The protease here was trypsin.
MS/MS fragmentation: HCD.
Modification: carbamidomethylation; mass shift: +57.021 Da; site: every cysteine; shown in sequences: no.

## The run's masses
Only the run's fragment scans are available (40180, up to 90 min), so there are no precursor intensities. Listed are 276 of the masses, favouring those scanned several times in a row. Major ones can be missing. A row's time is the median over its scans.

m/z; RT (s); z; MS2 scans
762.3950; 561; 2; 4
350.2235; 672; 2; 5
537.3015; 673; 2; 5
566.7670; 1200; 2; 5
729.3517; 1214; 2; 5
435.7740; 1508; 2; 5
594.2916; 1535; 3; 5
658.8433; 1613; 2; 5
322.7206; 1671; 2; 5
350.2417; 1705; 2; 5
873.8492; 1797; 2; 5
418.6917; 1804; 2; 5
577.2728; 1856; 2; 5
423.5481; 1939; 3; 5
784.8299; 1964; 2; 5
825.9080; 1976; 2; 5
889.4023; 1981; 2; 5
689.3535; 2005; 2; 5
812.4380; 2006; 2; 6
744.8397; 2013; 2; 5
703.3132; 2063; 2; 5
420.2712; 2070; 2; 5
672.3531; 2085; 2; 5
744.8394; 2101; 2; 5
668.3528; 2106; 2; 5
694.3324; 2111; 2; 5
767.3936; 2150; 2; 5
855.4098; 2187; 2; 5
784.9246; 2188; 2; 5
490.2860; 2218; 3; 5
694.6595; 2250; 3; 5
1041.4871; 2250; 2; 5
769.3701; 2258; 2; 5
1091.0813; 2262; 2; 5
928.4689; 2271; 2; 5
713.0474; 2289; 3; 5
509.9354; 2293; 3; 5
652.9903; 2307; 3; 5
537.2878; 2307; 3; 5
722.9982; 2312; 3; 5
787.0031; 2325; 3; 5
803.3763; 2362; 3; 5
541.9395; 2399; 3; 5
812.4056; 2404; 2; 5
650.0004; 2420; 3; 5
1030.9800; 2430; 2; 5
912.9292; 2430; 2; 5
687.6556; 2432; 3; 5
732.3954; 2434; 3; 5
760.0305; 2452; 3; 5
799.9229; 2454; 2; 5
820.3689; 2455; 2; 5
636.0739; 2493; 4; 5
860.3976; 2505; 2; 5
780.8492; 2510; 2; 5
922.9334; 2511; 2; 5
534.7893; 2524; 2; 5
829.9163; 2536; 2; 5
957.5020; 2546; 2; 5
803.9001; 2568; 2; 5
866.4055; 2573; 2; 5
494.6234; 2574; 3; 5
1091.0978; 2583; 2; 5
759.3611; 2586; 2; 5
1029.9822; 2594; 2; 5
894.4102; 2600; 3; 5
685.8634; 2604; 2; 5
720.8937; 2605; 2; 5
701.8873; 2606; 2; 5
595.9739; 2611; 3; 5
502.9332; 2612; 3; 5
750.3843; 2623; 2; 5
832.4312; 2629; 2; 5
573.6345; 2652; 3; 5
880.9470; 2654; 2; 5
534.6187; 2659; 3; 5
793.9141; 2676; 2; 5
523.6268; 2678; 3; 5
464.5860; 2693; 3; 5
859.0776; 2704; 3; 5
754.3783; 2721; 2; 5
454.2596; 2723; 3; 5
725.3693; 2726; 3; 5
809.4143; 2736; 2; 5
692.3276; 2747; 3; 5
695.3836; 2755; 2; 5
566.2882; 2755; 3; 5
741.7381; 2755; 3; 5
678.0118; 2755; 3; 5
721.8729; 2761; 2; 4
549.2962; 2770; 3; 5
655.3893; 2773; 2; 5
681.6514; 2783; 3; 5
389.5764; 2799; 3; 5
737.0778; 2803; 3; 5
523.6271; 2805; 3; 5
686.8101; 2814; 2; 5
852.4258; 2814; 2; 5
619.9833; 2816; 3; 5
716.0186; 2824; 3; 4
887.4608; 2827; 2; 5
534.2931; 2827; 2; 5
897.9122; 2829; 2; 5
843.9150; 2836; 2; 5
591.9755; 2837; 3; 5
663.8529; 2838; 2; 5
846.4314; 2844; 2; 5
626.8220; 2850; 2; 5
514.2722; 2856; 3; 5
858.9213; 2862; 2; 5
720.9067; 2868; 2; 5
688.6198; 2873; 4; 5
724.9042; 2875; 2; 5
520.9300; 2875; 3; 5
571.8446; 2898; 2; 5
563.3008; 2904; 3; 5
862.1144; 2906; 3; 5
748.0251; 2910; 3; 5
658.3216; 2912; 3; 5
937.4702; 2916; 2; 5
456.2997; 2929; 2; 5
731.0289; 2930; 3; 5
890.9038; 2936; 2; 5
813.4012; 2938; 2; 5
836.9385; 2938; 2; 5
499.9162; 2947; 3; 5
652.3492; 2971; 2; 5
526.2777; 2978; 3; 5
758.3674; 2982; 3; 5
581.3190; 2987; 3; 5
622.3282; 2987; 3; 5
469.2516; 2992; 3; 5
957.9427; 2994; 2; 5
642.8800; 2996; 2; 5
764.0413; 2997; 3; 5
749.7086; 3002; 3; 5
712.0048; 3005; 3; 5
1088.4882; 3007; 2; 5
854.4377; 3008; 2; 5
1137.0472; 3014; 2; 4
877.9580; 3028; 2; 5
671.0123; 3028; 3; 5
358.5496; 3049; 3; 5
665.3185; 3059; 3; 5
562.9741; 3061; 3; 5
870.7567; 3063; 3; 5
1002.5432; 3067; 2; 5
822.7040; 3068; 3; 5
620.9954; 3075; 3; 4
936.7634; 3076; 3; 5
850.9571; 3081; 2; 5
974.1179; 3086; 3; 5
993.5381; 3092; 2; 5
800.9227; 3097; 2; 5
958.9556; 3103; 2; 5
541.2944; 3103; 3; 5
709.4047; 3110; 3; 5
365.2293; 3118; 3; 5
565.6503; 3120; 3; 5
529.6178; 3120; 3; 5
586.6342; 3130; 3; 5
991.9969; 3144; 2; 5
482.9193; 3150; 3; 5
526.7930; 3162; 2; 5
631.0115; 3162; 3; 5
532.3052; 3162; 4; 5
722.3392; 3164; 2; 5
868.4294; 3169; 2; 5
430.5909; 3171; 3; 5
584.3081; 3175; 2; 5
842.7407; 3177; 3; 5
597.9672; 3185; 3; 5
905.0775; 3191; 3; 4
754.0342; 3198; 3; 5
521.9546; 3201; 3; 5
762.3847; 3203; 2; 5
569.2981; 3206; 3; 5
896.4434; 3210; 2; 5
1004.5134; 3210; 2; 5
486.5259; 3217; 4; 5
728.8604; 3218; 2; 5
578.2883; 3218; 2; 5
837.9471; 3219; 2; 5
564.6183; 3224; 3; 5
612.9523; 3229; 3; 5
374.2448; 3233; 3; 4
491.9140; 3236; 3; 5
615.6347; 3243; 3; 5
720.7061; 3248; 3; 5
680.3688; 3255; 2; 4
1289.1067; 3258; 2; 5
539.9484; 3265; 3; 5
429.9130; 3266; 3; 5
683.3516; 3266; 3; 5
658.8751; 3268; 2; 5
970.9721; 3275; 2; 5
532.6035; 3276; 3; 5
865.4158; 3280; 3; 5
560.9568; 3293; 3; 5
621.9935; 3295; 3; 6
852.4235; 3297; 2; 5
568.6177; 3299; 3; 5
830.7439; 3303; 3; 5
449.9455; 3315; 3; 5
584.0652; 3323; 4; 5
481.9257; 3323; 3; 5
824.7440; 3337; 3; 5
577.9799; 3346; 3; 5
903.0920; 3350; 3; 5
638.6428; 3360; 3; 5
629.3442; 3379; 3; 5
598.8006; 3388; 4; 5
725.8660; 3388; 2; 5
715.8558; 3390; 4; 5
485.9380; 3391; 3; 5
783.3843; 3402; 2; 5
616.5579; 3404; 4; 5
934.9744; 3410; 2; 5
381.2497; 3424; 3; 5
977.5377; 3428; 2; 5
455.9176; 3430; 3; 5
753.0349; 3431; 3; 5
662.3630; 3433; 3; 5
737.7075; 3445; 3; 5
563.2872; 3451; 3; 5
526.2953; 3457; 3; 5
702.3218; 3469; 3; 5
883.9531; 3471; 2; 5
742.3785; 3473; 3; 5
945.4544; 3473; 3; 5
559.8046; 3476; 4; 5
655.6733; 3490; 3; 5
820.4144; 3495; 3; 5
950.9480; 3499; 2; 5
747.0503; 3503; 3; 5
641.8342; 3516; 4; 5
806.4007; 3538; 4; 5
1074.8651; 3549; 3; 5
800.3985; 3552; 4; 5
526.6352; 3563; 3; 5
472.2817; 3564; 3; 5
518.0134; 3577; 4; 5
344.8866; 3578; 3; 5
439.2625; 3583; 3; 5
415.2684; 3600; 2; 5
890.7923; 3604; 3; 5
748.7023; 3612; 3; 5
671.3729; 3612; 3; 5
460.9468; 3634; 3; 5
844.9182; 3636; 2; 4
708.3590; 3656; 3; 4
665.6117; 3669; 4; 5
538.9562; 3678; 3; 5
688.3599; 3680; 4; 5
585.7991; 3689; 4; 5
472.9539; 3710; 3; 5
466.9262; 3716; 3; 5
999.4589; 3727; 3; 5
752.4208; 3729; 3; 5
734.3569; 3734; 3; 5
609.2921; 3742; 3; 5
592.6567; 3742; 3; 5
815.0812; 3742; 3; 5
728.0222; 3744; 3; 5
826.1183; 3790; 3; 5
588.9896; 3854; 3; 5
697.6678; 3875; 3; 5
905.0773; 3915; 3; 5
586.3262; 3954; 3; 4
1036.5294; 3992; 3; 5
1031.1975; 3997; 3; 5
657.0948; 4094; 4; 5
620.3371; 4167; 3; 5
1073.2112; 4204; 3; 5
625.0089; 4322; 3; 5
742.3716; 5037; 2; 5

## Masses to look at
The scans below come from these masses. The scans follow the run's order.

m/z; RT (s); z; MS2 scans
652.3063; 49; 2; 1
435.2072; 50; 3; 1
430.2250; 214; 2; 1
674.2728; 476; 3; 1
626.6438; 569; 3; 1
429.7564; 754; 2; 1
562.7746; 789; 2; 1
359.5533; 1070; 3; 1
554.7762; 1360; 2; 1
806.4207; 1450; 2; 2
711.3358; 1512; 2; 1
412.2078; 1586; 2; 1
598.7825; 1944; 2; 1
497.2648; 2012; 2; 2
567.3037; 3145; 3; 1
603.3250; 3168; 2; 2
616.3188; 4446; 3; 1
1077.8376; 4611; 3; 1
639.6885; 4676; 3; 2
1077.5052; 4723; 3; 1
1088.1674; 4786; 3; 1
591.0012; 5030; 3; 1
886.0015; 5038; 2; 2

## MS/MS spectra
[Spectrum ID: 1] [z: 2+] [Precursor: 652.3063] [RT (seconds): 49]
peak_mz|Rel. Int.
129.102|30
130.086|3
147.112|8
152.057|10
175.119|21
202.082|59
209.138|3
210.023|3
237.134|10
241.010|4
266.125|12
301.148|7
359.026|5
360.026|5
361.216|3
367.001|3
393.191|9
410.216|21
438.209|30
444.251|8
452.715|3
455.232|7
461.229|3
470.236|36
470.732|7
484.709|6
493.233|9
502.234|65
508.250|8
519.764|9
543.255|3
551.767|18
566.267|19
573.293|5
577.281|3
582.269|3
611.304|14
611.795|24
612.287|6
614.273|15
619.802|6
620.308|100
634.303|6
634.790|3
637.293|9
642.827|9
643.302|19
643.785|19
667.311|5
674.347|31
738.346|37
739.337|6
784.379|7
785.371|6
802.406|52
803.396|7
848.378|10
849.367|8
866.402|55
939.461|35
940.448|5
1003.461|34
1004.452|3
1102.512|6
Candidate peptides:
#1 SNVHQTEM[Oxidation]SVR (confidence 99%)
What each peak is: 175.12 -> y1, 361.22 -> y3, 508.25 -> y4, 637.29 -> y5, 738.35 -> y6, 866.40 -> y7, 1003.46 -> y8, 502.23 -> y8^2, 551.77 -> y9^2, 202.08 -> b2, 301.15 -> b3, 438.21 -> b4, 566.27 -> b5, 667.31 -> b6, 674.35 -> y6-64, 802.41 -> y7-64, 849.37 -> y7-17, 939.46 -> y8-64, 470.24 -> y8-64^2, 493.23 -> y8-18^2, 543.26 -> y9-17^2, 410.22 -> a4, 620.31 -> precursor-64^2, 643.30 -> precursor-18^2, 643.79 -> precursor-17^2, 209.14 -> VH-28 internal, 237.13 -> VH internal, 266.13 -> HQ internal

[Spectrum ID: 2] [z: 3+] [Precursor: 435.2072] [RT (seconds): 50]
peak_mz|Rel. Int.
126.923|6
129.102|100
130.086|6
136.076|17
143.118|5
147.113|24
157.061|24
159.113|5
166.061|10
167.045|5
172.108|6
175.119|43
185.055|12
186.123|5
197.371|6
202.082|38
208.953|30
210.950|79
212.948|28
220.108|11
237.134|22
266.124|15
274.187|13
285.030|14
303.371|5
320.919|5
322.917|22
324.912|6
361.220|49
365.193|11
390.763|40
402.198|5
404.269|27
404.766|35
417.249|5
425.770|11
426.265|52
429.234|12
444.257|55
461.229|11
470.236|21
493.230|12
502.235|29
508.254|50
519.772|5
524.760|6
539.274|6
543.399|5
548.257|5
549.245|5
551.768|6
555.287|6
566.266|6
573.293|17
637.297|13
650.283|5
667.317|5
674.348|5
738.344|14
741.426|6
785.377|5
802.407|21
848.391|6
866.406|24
Same neutral mass as scan 1, at another charge and at about the same time. Recurring here: scan 1's y1, y3, y4, y5, y6, y7, y8^2 and y9^2.
Candidate peptides:
#1 SNVHQTEM[Oxidation]SVR (confidence 99%)
What each peak is: 175.12 -> y1, 274.19 -> y2, 361.22 -> y3, 508.25 -> y4, 637.30 -> y5, 738.34 -> y6, 866.41 -> y7, 502.24 -> y8^2, 551.77 -> y9^2, 202.08 -> b2, 566.27 -> b5, 667.32 -> b6, 172.11 -> y3-18^2, 444.26 -> y4-64, 674.35 -> y6-64, 802.41 -> y7-64, 848.39 -> y7-18, 470.24 -> y8-64^2, 493.23 -> y8-18^2, 519.77 -> y9-64^2, 185.06 -> b2-17, 548.26 -> b5-18, 549.25 -> b5-17, 650.28 -> b6-17, 365.19 -> VHQ internal

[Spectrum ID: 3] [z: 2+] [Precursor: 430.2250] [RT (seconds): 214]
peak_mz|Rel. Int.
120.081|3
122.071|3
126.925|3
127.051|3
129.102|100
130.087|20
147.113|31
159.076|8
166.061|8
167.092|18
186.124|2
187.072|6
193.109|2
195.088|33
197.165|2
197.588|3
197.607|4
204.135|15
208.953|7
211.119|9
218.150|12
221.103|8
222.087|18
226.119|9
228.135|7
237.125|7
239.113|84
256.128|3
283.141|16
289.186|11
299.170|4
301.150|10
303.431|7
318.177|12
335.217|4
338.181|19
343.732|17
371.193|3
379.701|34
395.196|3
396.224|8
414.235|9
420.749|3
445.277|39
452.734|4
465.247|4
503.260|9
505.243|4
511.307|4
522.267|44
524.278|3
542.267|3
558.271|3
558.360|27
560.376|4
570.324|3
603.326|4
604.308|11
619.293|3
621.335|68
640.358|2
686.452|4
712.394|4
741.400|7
Candidate peptides:
#1 THVGFNGK (confidence 99%)
What each peak is: 147.11 -> y1, 204.14 -> y2, 318.18 -> y3, 465.25 -> y4, 522.27 -> y5, 621.34 -> y6, 379.70 -> y7^2, 239.11 -> b2, 338.18 -> b3, 542.27 -> b5, 129.10 -> y1-18, 130.09 -> y1-17, 186.12 -> y2-18, 301.15 -> y3-17, 505.24 -> y5-17, 604.31 -> y6-17, 221.10 -> b2-18, 211.12 -> a2, 120.08 -> imm F

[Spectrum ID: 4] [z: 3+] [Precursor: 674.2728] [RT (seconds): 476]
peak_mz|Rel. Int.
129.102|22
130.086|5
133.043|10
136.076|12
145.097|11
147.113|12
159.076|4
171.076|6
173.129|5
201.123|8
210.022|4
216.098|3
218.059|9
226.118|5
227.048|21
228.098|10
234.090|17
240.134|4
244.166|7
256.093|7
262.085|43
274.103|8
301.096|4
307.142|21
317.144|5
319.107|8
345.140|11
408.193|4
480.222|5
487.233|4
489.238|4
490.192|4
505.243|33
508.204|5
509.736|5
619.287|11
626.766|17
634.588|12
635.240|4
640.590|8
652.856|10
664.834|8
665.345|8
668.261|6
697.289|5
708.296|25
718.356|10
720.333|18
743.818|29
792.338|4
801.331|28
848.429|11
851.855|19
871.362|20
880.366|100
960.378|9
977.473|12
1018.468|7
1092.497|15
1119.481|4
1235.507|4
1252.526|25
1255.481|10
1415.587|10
Candidate peptides:
#1 MCGSDAFCDEKTNPTCK (confidence 90%)
What each peak is: 147.11 -> y1, 307.14 -> y2, 408.19 -> y3, 505.24 -> y4, 619.29 -> y5, 720.33 -> y6, 848.43 -> y7, 977.47 -> y8, 489.24 -> y8^2, 1092.50 -> y9, 1252.53 -> y10, 626.77 -> y10^2, 129.10 -> y1-18, 130.09 -> y1-17, 487.23 -> y4-18, 1235.51 -> y10-17, 668.26 -> precursor-18^3, 256.09 -> SDA-18 internal, 274.10 -> SDA internal, 133.04 -> imm C(cam)

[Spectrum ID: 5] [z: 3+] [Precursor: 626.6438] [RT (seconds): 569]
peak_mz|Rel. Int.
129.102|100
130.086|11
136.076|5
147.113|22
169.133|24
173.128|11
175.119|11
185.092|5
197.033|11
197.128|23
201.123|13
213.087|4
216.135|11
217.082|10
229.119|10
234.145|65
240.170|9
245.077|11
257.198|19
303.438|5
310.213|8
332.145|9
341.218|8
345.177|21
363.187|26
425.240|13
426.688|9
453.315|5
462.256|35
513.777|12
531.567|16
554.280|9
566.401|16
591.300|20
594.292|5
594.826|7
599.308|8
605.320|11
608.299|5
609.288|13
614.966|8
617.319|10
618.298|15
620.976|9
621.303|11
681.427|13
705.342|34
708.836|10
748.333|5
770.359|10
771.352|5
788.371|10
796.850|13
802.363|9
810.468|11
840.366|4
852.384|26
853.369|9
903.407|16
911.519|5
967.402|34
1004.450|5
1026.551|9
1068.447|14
Candidate peptides:
#1 KKPVLDETDM[Oxidation]NEVESK (confidence 99%)
What each peak is: 147.11 -> y1, 234.15 -> y2, 363.19 -> y3, 462.26 -> y4, 591.30 -> y5, 705.34 -> y6, 852.38 -> y7, 426.69 -> y7^2, 967.40 -> y8, 1068.45 -> y9, 257.20 -> b2, 129.10 -> b2^2, 453.32 -> b4, 566.40 -> b5, 681.43 -> b6, 341.22 -> b6^2, 810.47 -> b7, 911.52 -> b8, 1026.55 -> b9, 513.78 -> b9^2, 708.84 -> b12^2, 130.09 -> y1-17, 216.14 -> y2-18, 345.18 -> y3-18, 903.41 -> y8-64, 1004.45 -> y9-64, 802.36 -> y14-18^2, 240.17 -> b2-17, 620.98 -> precursor-17^3, 169.13 -> PV-28 internal, 197.13 -> PV internal, 201.12 -> LD-28 internal, 217.08 -> TD internal, 229.12 -> LD internal, 245.08 -> DE internal, 310.21 -> PVL internal, 425.24 -> PVLD internal, 554.28 -> PVLDE internal

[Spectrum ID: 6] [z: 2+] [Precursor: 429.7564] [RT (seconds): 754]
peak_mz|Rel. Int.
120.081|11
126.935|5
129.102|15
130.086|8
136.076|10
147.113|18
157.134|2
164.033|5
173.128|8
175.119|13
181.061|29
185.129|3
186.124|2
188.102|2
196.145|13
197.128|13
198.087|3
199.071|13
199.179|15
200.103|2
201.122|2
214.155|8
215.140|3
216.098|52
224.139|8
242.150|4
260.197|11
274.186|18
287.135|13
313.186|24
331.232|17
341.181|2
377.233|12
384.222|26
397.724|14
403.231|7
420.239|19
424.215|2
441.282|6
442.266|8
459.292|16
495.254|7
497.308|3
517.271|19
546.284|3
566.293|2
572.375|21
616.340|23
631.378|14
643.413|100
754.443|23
Candidate peptides:
#1 SQAIQALK (confidence 95%)
What each peak is: 147.11 -> y1, 260.20 -> y2, 331.23 -> y3, 459.29 -> y4, 572.38 -> y5, 643.41 -> y6, 216.10 -> b2, 287.14 -> b3, 129.10 -> y1-18, 130.09 -> y1-17, 441.28 -> y4-18, 442.27 -> y4-17, 754.44 -> y7-17, 198.09 -> b2-18, 199.07 -> b2-17, 188.10 -> a2, 157.13 -> AI-28 internal, 185.13 -> AI internal, 200.10 -> QA internal, 214.16 -> IQ-28 internal, 242.15 -> IQ internal, 313.19 -> QAI internal, 384.22 -> AIQA internal

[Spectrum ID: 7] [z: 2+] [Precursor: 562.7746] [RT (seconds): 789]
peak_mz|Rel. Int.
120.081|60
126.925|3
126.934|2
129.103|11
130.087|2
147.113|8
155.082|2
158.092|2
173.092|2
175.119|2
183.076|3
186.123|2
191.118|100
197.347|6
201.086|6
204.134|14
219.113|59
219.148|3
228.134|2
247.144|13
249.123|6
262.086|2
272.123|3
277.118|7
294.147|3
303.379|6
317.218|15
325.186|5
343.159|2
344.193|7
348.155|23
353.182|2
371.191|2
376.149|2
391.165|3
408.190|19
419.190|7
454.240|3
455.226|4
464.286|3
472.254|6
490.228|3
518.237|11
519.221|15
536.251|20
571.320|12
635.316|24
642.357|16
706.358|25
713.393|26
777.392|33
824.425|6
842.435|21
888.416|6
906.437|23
Candidate peptides:
#1 AFEAAVQNM[Oxidation]K (confidence 99%)
What each peak is: 147.11 -> y1, 294.15 -> y2, 408.19 -> y3, 536.25 -> y4, 635.32 -> y5, 706.36 -> y6, 777.39 -> y7, 906.44 -> y8, 219.11 -> b2, 348.16 -> b3, 419.19 -> b4, 490.23 -> b5, 129.10 -> y1-18, 130.09 -> y1-17, 277.12 -> y2-17, 344.19 -> y3-64, 391.17 -> y3-17, 472.25 -> y4-64, 518.24 -> y4-18, 519.22 -> y4-17, 571.32 -> y5-64, 642.36 -> y6-64, 713.39 -> y7-64, 842.44 -> y8-64, 888.42 -> y8-18, 191.12 -> a2, 173.09 -> EA-28 internal, 183.08 -> EA-18 internal, 201.09 -> EA internal, 228.13 -> VQ internal, 262.09 -> NM[Oxidation] internal, 272.12 -> EAA internal, 371.19 -> EAAV internal, 120.08 -> imm F

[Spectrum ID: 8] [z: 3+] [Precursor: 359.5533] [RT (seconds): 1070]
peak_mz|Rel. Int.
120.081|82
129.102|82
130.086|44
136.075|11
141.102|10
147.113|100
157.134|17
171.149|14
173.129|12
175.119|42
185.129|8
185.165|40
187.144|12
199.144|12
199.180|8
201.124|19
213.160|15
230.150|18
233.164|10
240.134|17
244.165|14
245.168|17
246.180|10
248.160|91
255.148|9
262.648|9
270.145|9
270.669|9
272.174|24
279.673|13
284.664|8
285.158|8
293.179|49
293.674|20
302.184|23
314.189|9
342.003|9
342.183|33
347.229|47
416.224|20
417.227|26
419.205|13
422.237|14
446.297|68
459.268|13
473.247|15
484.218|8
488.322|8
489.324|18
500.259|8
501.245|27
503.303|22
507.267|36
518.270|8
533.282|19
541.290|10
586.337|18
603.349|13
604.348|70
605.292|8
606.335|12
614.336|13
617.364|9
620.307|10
Candidate peptides:
#1 QKNFLVVTK (confidence 99%)
What each peak is: 147.11 -> y1, 248.16 -> y2, 347.23 -> y3, 446.30 -> y4, 518.27 -> b4, 129.10 -> y1-18, 130.09 -> y1-17, 230.15 -> y2-18, 240.13 -> b2-17, 120.08 -> b2-18^2, 500.26 -> b4-18, 501.25 -> b4-17, 614.34 -> b5-17

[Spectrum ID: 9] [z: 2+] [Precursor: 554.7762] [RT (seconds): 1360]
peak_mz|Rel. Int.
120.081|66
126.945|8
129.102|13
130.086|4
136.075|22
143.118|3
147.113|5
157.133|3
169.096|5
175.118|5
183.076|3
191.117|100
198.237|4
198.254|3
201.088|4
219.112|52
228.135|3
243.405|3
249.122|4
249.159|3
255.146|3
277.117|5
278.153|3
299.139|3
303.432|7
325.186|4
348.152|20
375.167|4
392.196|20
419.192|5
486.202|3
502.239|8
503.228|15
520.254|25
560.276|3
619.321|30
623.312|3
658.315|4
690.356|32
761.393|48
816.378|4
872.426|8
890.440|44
Against scan 7, the neutral mass is about 16.00 Da lighter. Shared peaks include scan 7's b2, b3, b4 and y1. Shifted by that mass: scan 7's y2 to 278.15, y3 to 392.20, y4 to 520.25, y5 to 619.32, y6 to 690.36.
Candidate peptides:
#1 AFEAAVQNMK (confidence 99%)
What each peak is: 147.11 -> y1, 278.15 -> y2, 392.20 -> y3, 520.25 -> y4, 619.32 -> y5, 690.36 -> y6, 761.39 -> y7, 890.44 -> y8, 219.11 -> b2, 348.15 -> b3, 419.19 -> b4, 129.10 -> y1-18, 130.09 -> y1-17, 375.17 -> y3-17, 502.24 -> y4-18, 503.23 -> y4-17, 872.43 -> y8-18, 191.12 -> a2, 183.08 -> EA-18 internal, 201.09 -> EA internal, 228.14 -> VQ internal, 249.12 -> FE-28 internal, 277.12 -> FE internal, 120.08 -> imm F

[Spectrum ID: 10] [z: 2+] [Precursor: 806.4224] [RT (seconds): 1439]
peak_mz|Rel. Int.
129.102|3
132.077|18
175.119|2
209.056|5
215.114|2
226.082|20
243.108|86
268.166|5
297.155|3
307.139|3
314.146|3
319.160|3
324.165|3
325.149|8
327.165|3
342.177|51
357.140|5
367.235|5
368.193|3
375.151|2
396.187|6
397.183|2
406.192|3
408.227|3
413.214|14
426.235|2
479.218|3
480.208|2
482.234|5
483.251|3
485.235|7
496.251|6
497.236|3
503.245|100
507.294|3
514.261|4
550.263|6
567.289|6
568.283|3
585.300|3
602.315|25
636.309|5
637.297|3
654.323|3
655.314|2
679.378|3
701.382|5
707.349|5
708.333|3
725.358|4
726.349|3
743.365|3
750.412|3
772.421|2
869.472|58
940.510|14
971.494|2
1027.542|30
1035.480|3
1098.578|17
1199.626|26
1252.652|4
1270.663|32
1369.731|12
Candidate peptides:
#1 NQVATASAPAVVPSGDK (confidence 99%)
What each peak is: 319.16 -> y3, 406.19 -> y4, 503.25 -> y5, 602.32 -> y6, 701.38 -> y7, 772.42 -> y8, 869.47 -> y9, 940.51 -> y10, 1027.54 -> y11, 1098.58 -> y12, 1199.63 -> y13, 1270.66 -> y14, 1369.73 -> y15, 243.11 -> b2, 342.18 -> b3, 413.21 -> b4, 514.26 -> b5, 585.30 -> b6, 743.37 -> b8, 129.10 -> y1-18, 485.24 -> y5-18, 426.24 -> y9-18^2, 1252.65 -> y14-18, 226.08 -> b2-17, 324.17 -> b3-18, 325.15 -> b3-17, 396.19 -> b4-17, 496.25 -> b5-18, 497.24 -> b5-17, 567.29 -> b6-18, 654.32 -> b7-18, 725.36 -> b8-18, 215.11 -> a2, 268.17 -> PAV internal, 327.17 -> ASAP internal, 357.14 -> PSGD internal, 367.24 -> PAVV internal

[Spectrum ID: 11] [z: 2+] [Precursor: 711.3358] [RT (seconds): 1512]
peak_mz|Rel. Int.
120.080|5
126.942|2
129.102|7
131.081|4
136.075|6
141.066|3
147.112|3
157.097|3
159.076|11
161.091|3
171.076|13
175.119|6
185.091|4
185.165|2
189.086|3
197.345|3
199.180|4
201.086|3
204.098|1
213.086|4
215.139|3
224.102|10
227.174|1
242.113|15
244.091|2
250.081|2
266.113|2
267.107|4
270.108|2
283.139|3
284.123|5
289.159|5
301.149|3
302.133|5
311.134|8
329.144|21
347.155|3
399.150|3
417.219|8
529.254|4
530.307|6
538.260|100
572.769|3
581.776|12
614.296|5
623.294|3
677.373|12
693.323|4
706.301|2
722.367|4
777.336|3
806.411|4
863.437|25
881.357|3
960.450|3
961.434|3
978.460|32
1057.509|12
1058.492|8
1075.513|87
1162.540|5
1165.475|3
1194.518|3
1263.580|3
Candidate peptides:
#1 GTTSPN[Deamidated]GEFLQNR (confidence 99%)
What each peak is: 175.12 -> y1, 289.16 -> y2, 417.22 -> y3, 530.31 -> y4, 677.37 -> y5, 806.41 -> y6, 863.44 -> y7, 978.46 -> y8, 1075.51 -> y9, 538.26 -> y9^2, 1162.54 -> y10, 581.78 -> y10^2, 1263.58 -> y11, 159.08 -> b2, 347.16 -> b4, 960.45 -> y8-18, 961.43 -> y8-17, 1057.51 -> y9-18, 1058.49 -> y9-17, 529.25 -> y9-18^2, 572.77 -> y10-18^2, 623.29 -> y11-18^2, 141.07 -> b2-18, 242.11 -> b3-18, 329.14 -> b4-18, 131.08 -> a2, 157.10 -> SP-28 internal, 161.09 -> TS-28 internal, 171.08 -> TS-18 internal, 185.09 -> SP internal, 189.09 -> TS internal, 213.09 -> PN[Deamidated] internal, 270.11 -> PN[Deamidated]G internal, 399.15 -> PN[Deamidated]GE internal, 120.08 -> imm F

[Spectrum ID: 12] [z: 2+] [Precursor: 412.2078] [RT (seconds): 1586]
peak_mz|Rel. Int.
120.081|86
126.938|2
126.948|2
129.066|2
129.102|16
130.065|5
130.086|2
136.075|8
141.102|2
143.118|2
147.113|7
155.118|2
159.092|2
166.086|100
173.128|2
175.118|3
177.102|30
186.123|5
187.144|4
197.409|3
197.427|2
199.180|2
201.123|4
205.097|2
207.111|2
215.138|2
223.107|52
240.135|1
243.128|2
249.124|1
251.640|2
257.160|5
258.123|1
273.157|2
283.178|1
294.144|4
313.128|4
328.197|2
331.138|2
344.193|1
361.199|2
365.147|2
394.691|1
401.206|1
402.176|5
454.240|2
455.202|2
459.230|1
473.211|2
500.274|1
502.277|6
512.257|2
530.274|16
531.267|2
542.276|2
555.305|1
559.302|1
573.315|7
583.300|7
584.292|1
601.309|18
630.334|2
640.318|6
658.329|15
Candidate peptides:
#1 KGSWAAGF (confidence 99%)
What each peak is: 166.09 -> y1, 223.11 -> y2, 294.14 -> y3, 186.12 -> b2, 273.16 -> b3, 459.23 -> b4, 530.27 -> b5, 601.31 -> b6, 658.33 -> b7, 205.10 -> y2-18, 512.26 -> b5-18, 583.30 -> b6-18, 640.32 -> b7-18, 502.28 -> a5, 573.32 -> a6, 630.33 -> a7, 129.07 -> AG internal, 258.12 -> WA internal, 313.13 -> GSW-18 internal, 331.14 -> GSW internal, 402.18 -> GSWA internal, 120.08 -> imm F, 159.09 -> imm W

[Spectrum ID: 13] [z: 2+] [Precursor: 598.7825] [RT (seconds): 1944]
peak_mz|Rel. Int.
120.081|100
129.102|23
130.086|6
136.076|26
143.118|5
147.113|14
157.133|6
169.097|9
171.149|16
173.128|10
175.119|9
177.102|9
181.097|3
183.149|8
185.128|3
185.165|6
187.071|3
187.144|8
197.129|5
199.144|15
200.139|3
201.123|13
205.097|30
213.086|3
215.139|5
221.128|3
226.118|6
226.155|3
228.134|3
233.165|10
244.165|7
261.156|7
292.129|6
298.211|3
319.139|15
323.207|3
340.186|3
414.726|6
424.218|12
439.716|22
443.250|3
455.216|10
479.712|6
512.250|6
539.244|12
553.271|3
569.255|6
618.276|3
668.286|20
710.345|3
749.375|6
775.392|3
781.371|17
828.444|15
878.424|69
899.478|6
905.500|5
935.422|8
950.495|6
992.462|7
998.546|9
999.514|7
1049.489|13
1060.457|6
Candidate peptides: none found

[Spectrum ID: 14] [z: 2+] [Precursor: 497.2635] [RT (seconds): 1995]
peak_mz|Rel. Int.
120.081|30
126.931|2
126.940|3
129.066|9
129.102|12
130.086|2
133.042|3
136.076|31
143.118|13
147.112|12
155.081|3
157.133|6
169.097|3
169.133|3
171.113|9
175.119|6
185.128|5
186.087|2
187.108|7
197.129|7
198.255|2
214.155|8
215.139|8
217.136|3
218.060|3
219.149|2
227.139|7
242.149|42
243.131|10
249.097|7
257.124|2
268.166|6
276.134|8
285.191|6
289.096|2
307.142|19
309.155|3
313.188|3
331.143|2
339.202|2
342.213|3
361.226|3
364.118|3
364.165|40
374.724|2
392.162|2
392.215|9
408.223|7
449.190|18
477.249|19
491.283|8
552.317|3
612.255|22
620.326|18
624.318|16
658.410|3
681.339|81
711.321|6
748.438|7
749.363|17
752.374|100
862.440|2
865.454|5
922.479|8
Candidate peptides:
#1 AGIAGFIGCK (confidence 99%)
What each peak is: 147.11 -> y1, 307.14 -> y2, 364.17 -> y3, 477.25 -> y4, 624.32 -> y5, 681.34 -> y6, 752.37 -> y7, 865.45 -> y8, 922.48 -> y9, 129.07 -> b2, 242.15 -> b3, 313.19 -> b4, 129.10 -> y1-18, 130.09 -> y1-17, 214.16 -> a3, 285.19 -> a4, 143.12 -> GI-28 internal, 157.13 -> IA-28 internal, 171.11 -> GI internal, 185.13 -> IA internal, 218.06 -> GC internal, 276.13 -> AGF internal, 331.14 -> IGC internal, 120.08 -> imm F, 133.04 -> imm C(cam)

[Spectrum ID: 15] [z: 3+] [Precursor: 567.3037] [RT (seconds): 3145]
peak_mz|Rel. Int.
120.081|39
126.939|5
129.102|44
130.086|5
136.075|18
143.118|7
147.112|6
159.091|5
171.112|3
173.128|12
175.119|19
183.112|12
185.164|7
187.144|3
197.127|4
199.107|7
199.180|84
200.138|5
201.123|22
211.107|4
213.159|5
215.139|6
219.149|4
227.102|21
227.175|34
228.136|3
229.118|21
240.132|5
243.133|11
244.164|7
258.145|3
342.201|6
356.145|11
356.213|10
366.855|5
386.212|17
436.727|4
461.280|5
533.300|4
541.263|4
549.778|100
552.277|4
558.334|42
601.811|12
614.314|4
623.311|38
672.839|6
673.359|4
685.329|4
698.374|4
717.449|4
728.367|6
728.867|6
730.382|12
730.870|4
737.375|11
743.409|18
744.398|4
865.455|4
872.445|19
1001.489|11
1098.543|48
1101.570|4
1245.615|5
Candidate peptides:
#1 LLEVFPEEGQPGTKR (confidence 99%)
What each peak is: 175.12 -> y1, 461.28 -> y4, 558.33 -> y5, 743.41 -> y7, 872.45 -> y8, 436.73 -> y8^2, 1001.49 -> y9, 1098.54 -> y10, 549.78 -> y10^2, 1245.62 -> y11, 623.31 -> y11^2, 672.84 -> y12^2, 737.38 -> y13^2, 227.18 -> b2, 356.21 -> b3, 541.26 -> y10-17^2, 614.31 -> y11-18^2, 728.37 -> y13-18^2, 728.87 -> y13-17^2, 199.18 -> a2, 199.11 -> PE-28 internal, 201.12 -> EV-28 internal, 211.11 -> EV-18 internal, 215.14 -> LE-28 internal, 227.10 -> PE internal, 229.12 -> EV internal, 243.13 -> LE internal, 342.20 -> LEV internal, 356.15 -> PEE internal, 120.08 -> imm F

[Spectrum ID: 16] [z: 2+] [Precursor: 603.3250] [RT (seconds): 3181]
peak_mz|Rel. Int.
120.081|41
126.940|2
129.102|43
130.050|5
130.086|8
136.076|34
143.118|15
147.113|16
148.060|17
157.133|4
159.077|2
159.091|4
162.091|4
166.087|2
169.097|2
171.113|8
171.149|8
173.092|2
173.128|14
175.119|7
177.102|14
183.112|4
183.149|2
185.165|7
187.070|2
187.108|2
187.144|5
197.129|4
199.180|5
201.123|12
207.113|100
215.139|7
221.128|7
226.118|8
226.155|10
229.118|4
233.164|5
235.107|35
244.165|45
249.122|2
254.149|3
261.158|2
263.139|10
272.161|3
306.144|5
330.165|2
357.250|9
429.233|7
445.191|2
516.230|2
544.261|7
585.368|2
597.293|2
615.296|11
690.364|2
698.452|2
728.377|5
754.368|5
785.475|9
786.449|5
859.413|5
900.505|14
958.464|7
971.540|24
Candidate peptides:
#1 SFADSLEVIPK (confidence 99%)
What each peak is: 147.11 -> y1, 244.17 -> y2, 357.25 -> y3, 785.48 -> y7, 900.51 -> y8, 971.54 -> y9, 235.11 -> b2, 306.14 -> b3, 129.10 -> y1-18, 130.09 -> y1-17, 226.16 -> y2-18, 207.11 -> a2, 159.08 -> AD-28 internal, 173.13 -> SL-28 internal, 183.11 -> SL-18 internal, 187.07 -> AD internal, 201.12 -> SL internal, 229.12 -> EV internal, 330.17 -> SLE internal, 429.23 -> SLEV internal, 445.19 -> DSLE internal, 120.08 -> imm F

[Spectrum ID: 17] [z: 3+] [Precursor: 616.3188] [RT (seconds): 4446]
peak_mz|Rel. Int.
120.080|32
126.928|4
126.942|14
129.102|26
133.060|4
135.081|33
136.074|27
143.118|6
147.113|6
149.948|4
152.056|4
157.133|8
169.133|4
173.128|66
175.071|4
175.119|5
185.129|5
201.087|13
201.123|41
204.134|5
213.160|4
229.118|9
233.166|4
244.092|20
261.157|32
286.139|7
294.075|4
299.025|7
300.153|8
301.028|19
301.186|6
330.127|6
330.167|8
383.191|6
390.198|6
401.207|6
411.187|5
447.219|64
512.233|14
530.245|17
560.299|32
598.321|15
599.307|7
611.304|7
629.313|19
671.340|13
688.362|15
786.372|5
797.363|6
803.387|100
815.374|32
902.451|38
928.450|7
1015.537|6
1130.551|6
Candidate peptides:
#1 SLEAEIAELAEQLGEGGK via the M+3 peak (confidence 99%)
What each peak is: 147.11 -> y1, 204.13 -> y2, 261.16 -> y3, 390.20 -> y4, 447.22 -> y5, 560.30 -> y6, 688.36 -> y7, 1130.55 -> y11, 201.12 -> b2, 330.17 -> b3, 401.21 -> b4, 530.25 -> b5, 129.10 -> y1-18, 671.34 -> y7-17, 383.19 -> b4-18, 512.23 -> b5-18, 173.13 -> a2, 244.09 -> GEG internal, 300.15 -> LGE internal, 330.13 -> EAE internal

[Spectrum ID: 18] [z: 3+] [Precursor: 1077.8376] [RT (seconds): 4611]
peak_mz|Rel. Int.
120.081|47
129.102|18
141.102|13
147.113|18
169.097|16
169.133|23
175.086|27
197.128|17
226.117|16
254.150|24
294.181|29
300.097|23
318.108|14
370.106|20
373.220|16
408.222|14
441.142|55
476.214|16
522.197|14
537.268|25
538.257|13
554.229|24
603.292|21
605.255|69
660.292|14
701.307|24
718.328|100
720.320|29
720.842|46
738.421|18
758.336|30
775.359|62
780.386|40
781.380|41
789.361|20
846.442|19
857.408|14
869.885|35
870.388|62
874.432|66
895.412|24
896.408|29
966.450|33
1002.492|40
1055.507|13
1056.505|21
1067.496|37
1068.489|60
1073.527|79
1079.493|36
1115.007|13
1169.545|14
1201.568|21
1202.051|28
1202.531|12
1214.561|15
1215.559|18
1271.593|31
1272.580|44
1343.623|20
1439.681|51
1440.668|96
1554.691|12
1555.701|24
Candidate peptides:
#1 AFENELSVQAPVGFWDPAGFTADGSVEDFK via the M+1 peak (confidence 85%)
What each peak is: 147.11 -> y1, 294.18 -> y2, 538.26 -> y4, 781.38 -> y7, 896.41 -> y8, 1068.49 -> y10, 1215.56 -> y11, 1272.58 -> y12, 1343.62 -> y13, 1440.67 -> y14, 720.84 -> y14^2, 1555.70 -> y15, 129.10 -> y1-18, 1169.55 -> b11-17, 254.15 -> PVG internal, 120.08 -> imm F

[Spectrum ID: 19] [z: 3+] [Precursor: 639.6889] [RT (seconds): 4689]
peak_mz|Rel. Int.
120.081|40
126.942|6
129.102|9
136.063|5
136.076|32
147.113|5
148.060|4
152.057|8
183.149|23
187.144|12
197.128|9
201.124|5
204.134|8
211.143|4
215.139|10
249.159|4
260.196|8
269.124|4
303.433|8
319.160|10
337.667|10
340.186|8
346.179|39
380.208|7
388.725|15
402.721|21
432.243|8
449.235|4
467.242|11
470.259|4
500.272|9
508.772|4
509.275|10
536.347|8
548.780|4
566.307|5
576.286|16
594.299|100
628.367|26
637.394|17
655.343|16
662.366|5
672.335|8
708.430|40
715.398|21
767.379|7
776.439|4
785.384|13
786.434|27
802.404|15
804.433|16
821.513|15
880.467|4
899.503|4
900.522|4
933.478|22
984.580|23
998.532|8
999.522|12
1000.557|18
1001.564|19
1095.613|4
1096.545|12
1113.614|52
Candidate peptides:
#1 ERPPNPIEYLATYLLK (confidence 99%)
What each peak is: 147.11 -> y1, 260.20 -> y2, 187.14 -> y3^2, 536.35 -> y4, 637.39 -> y5, 708.43 -> y6, 821.51 -> y7, 984.58 -> y8, 1113.61 -> y9, 594.30 -> b5, 346.18 -> b6^2, 804.43 -> b7, 402.72 -> b7^2, 933.48 -> b8, 467.24 -> b8^2, 1096.55 -> b9, 548.78 -> b9^2, 129.10 -> y1-18, 1095.61 -> y9-18, 269.12 -> b2-17, 576.29 -> b5-18, 337.67 -> b6-17^2, 786.43 -> b7-18, 566.31 -> a5, 776.44 -> a7, 183.15 -> PI-28 internal, 211.14 -> PI internal, 340.19 -> PIE internal, 136.08 -> imm Y

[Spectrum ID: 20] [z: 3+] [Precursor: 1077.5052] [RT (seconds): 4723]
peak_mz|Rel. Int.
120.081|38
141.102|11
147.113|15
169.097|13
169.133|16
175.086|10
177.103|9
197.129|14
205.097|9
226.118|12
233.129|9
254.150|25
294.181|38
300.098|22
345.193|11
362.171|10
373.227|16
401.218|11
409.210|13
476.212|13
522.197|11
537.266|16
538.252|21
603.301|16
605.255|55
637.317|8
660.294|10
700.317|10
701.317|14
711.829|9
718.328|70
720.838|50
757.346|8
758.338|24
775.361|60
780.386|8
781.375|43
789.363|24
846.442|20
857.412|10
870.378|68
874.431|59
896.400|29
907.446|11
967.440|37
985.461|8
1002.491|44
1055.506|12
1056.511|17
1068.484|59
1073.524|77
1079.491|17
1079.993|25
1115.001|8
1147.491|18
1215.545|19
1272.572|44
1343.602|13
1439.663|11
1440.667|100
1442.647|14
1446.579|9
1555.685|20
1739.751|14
Candidate peptides:
#1 AFENELSVQAPVGFWDPAGFTADGSVEDFK (confidence 90%)
What each peak is: 147.11 -> y1, 294.18 -> y2, 409.21 -> y3, 538.25 -> y4, 637.32 -> y5, 781.38 -> y7, 896.40 -> y8, 967.44 -> y9, 1068.48 -> y10, 1215.55 -> y11, 1272.57 -> y12, 1343.60 -> y13, 1440.67 -> y14, 720.84 -> y14^2, 1555.69 -> y15, 711.83 -> y14-18^2, 226.12 -> PAG internal, 254.15 -> PVG internal, 401.22 -> PVGF internal, 120.08 -> imm F

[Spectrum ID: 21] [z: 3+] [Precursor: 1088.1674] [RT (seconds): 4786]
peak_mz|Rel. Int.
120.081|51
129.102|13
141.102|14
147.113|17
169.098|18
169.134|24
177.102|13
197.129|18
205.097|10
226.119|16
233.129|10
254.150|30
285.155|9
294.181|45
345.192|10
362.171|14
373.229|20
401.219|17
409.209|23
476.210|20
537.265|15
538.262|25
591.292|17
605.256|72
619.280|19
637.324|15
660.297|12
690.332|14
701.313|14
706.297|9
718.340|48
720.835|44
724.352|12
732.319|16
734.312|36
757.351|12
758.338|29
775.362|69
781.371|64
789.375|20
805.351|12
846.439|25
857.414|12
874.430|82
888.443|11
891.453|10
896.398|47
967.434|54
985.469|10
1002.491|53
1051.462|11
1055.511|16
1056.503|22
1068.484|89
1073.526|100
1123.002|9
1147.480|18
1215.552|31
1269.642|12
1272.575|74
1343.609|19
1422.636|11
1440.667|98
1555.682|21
Compared with scan 20, this peptide measures about 31.99 Da heavier. The peaks in common include that scan's y9, y10, y11, y12, y13, y14, y14^2 and y15.
Candidate peptides:
#1 AFENELSVQAPVGFW[Dioxidation]DPAGFTADGSVEDFK (confidence 75%)
What each peak is: 147.11 -> y1, 294.18 -> y2, 409.21 -> y3, 637.32 -> y5, 724.35 -> y6, 781.37 -> y7, 896.40 -> y8, 967.43 -> y9, 1068.48 -> y10, 1215.55 -> y11, 1272.58 -> y12, 1343.61 -> y13, 1440.67 -> y14, 720.84 -> y14^2, 1555.68 -> y15, 1123.00 -> y21^2, 129.10 -> y1-18, 1051.46 -> y10-17, 141.10 -> AP-28 internal, 169.10 -> AP internal, 169.13 -> PV-28 internal, 177.10 -> GF-28 internal, 197.13 -> PV internal, 205.10 -> GF internal, 226.12 -> PAG internal, 254.15 -> PVG internal, 401.22 -> PVGF internal, 734.31 -> PVGFW[Dioxidation]D internal, 120.08 -> imm F

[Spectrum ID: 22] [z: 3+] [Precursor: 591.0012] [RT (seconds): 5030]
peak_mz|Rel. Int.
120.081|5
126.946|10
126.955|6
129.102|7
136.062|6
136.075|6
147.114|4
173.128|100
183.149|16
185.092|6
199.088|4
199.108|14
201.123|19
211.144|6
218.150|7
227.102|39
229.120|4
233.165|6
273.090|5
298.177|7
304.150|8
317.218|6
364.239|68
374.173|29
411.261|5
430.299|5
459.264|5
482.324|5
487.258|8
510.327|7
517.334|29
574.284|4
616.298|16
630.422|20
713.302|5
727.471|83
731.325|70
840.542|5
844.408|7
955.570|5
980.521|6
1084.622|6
Candidate peptides:
#1 SIPEFLEDLPLSLVAK (confidence 99%)
What each peak is: 147.11 -> y1, 218.15 -> y2, 317.22 -> y3, 430.30 -> y4, 517.33 -> y5, 630.42 -> y6, 727.47 -> y7, 364.24 -> y7^2, 840.54 -> y8, 955.57 -> y9, 1084.62 -> y10, 201.12 -> b2, 298.18 -> b3, 574.28 -> b5, 129.10 -> y1-18, 173.13 -> a2, 183.15 -> IP-28 internal, 199.11 -> PE-28 internal, 211.14 -> IP internal, 227.10 -> PE internal, 229.12 -> DL internal, 374.17 -> PEF internal, 411.26 -> LPLS internal, 487.26 -> IPEF internal, 510.33 -> PLSLV internal, 616.30 -> PEFLE internal, 731.33 -> PEFLED internal, 120.08 -> imm F

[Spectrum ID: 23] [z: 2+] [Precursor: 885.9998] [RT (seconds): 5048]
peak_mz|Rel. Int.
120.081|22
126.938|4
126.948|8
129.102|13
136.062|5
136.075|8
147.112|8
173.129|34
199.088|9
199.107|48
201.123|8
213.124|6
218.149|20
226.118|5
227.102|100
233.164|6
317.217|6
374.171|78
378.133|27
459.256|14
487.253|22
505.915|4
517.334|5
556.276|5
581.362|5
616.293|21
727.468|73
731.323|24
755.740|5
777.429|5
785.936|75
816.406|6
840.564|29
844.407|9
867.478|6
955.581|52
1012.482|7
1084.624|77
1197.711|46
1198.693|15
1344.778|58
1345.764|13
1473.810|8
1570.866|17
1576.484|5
Same neutral mass as scan 22, at another charge and at about the same time. Recurring here: that scan's b2, y1, y2, y3, y5, y7, y9 and y10.
Candidate peptides:
#1 SIPEFLEDLPLSLVAK (confidence 99%)
What each peak is: 147.11 -> y1, 218.15 -> y2, 317.22 -> y3, 517.33 -> y5, 727.47 -> y7, 840.56 -> y8, 955.58 -> y9, 1084.62 -> y10, 1197.71 -> y11, 1344.78 -> y12, 1473.81 -> y13, 1570.87 -> y14, 785.94 -> y14^2, 201.12 -> b2, 816.41 -> b7, 129.10 -> y1-18, 777.43 -> y14-17^2, 556.28 -> b5-18, 173.13 -> a2, 199.11 -> PE-28 internal, 227.10 -> PE internal, 374.17 -> PEF internal, 487.25 -> IPEF internal, 581.36 -> PLSLVA internal, 616.29 -> PEFLE internal, 731.32 -> PEFLED internal, 120.08 -> imm F

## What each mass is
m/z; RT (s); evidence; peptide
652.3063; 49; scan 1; SNVHQTEM[Oxidation]SVR
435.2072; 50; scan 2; SNVHQTEM[Oxidation]SVR
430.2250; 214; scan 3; THVGFNGK
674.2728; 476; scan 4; MCGSDAFCDEKTNPTCK
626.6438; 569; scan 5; KKPVLDETDM[Oxidation]NEVESK
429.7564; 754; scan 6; SQAIQALK
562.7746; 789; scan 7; AFEAAVQNM[Oxidation]K
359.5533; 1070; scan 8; QKNFLVVTK
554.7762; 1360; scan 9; AFEAAVQNMK
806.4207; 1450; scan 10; NQVATASAPAVVPSGDK
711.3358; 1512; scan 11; GTTSPN[Deamidated]GEFLQNR
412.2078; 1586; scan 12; KGSWAAGF
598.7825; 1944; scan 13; unlabelled
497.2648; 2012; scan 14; AGIAGFIGCK
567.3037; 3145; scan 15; LLEVFPEEGQPGTKR
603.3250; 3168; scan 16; SFADSLEVIPK
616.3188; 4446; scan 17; SLEAEIAELAEQLGEGGK via the M+3 peak
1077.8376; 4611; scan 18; AFENELSVQAPVGFWDPAGFTADGSVEDFK via the M+1 peak
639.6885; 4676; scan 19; ERPPNPIEYLATYLLK
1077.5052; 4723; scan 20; AFENELSVQAPVGFWDPAGFTADGSVEDFK
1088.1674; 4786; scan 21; AFENELSVQAPVGFW[Dioxidation]DPAGFTADGSVEDFK (uncertain)
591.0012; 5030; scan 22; SIPEFLEDLPLSLVAK
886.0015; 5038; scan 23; SIPEFLEDLPLSLVAK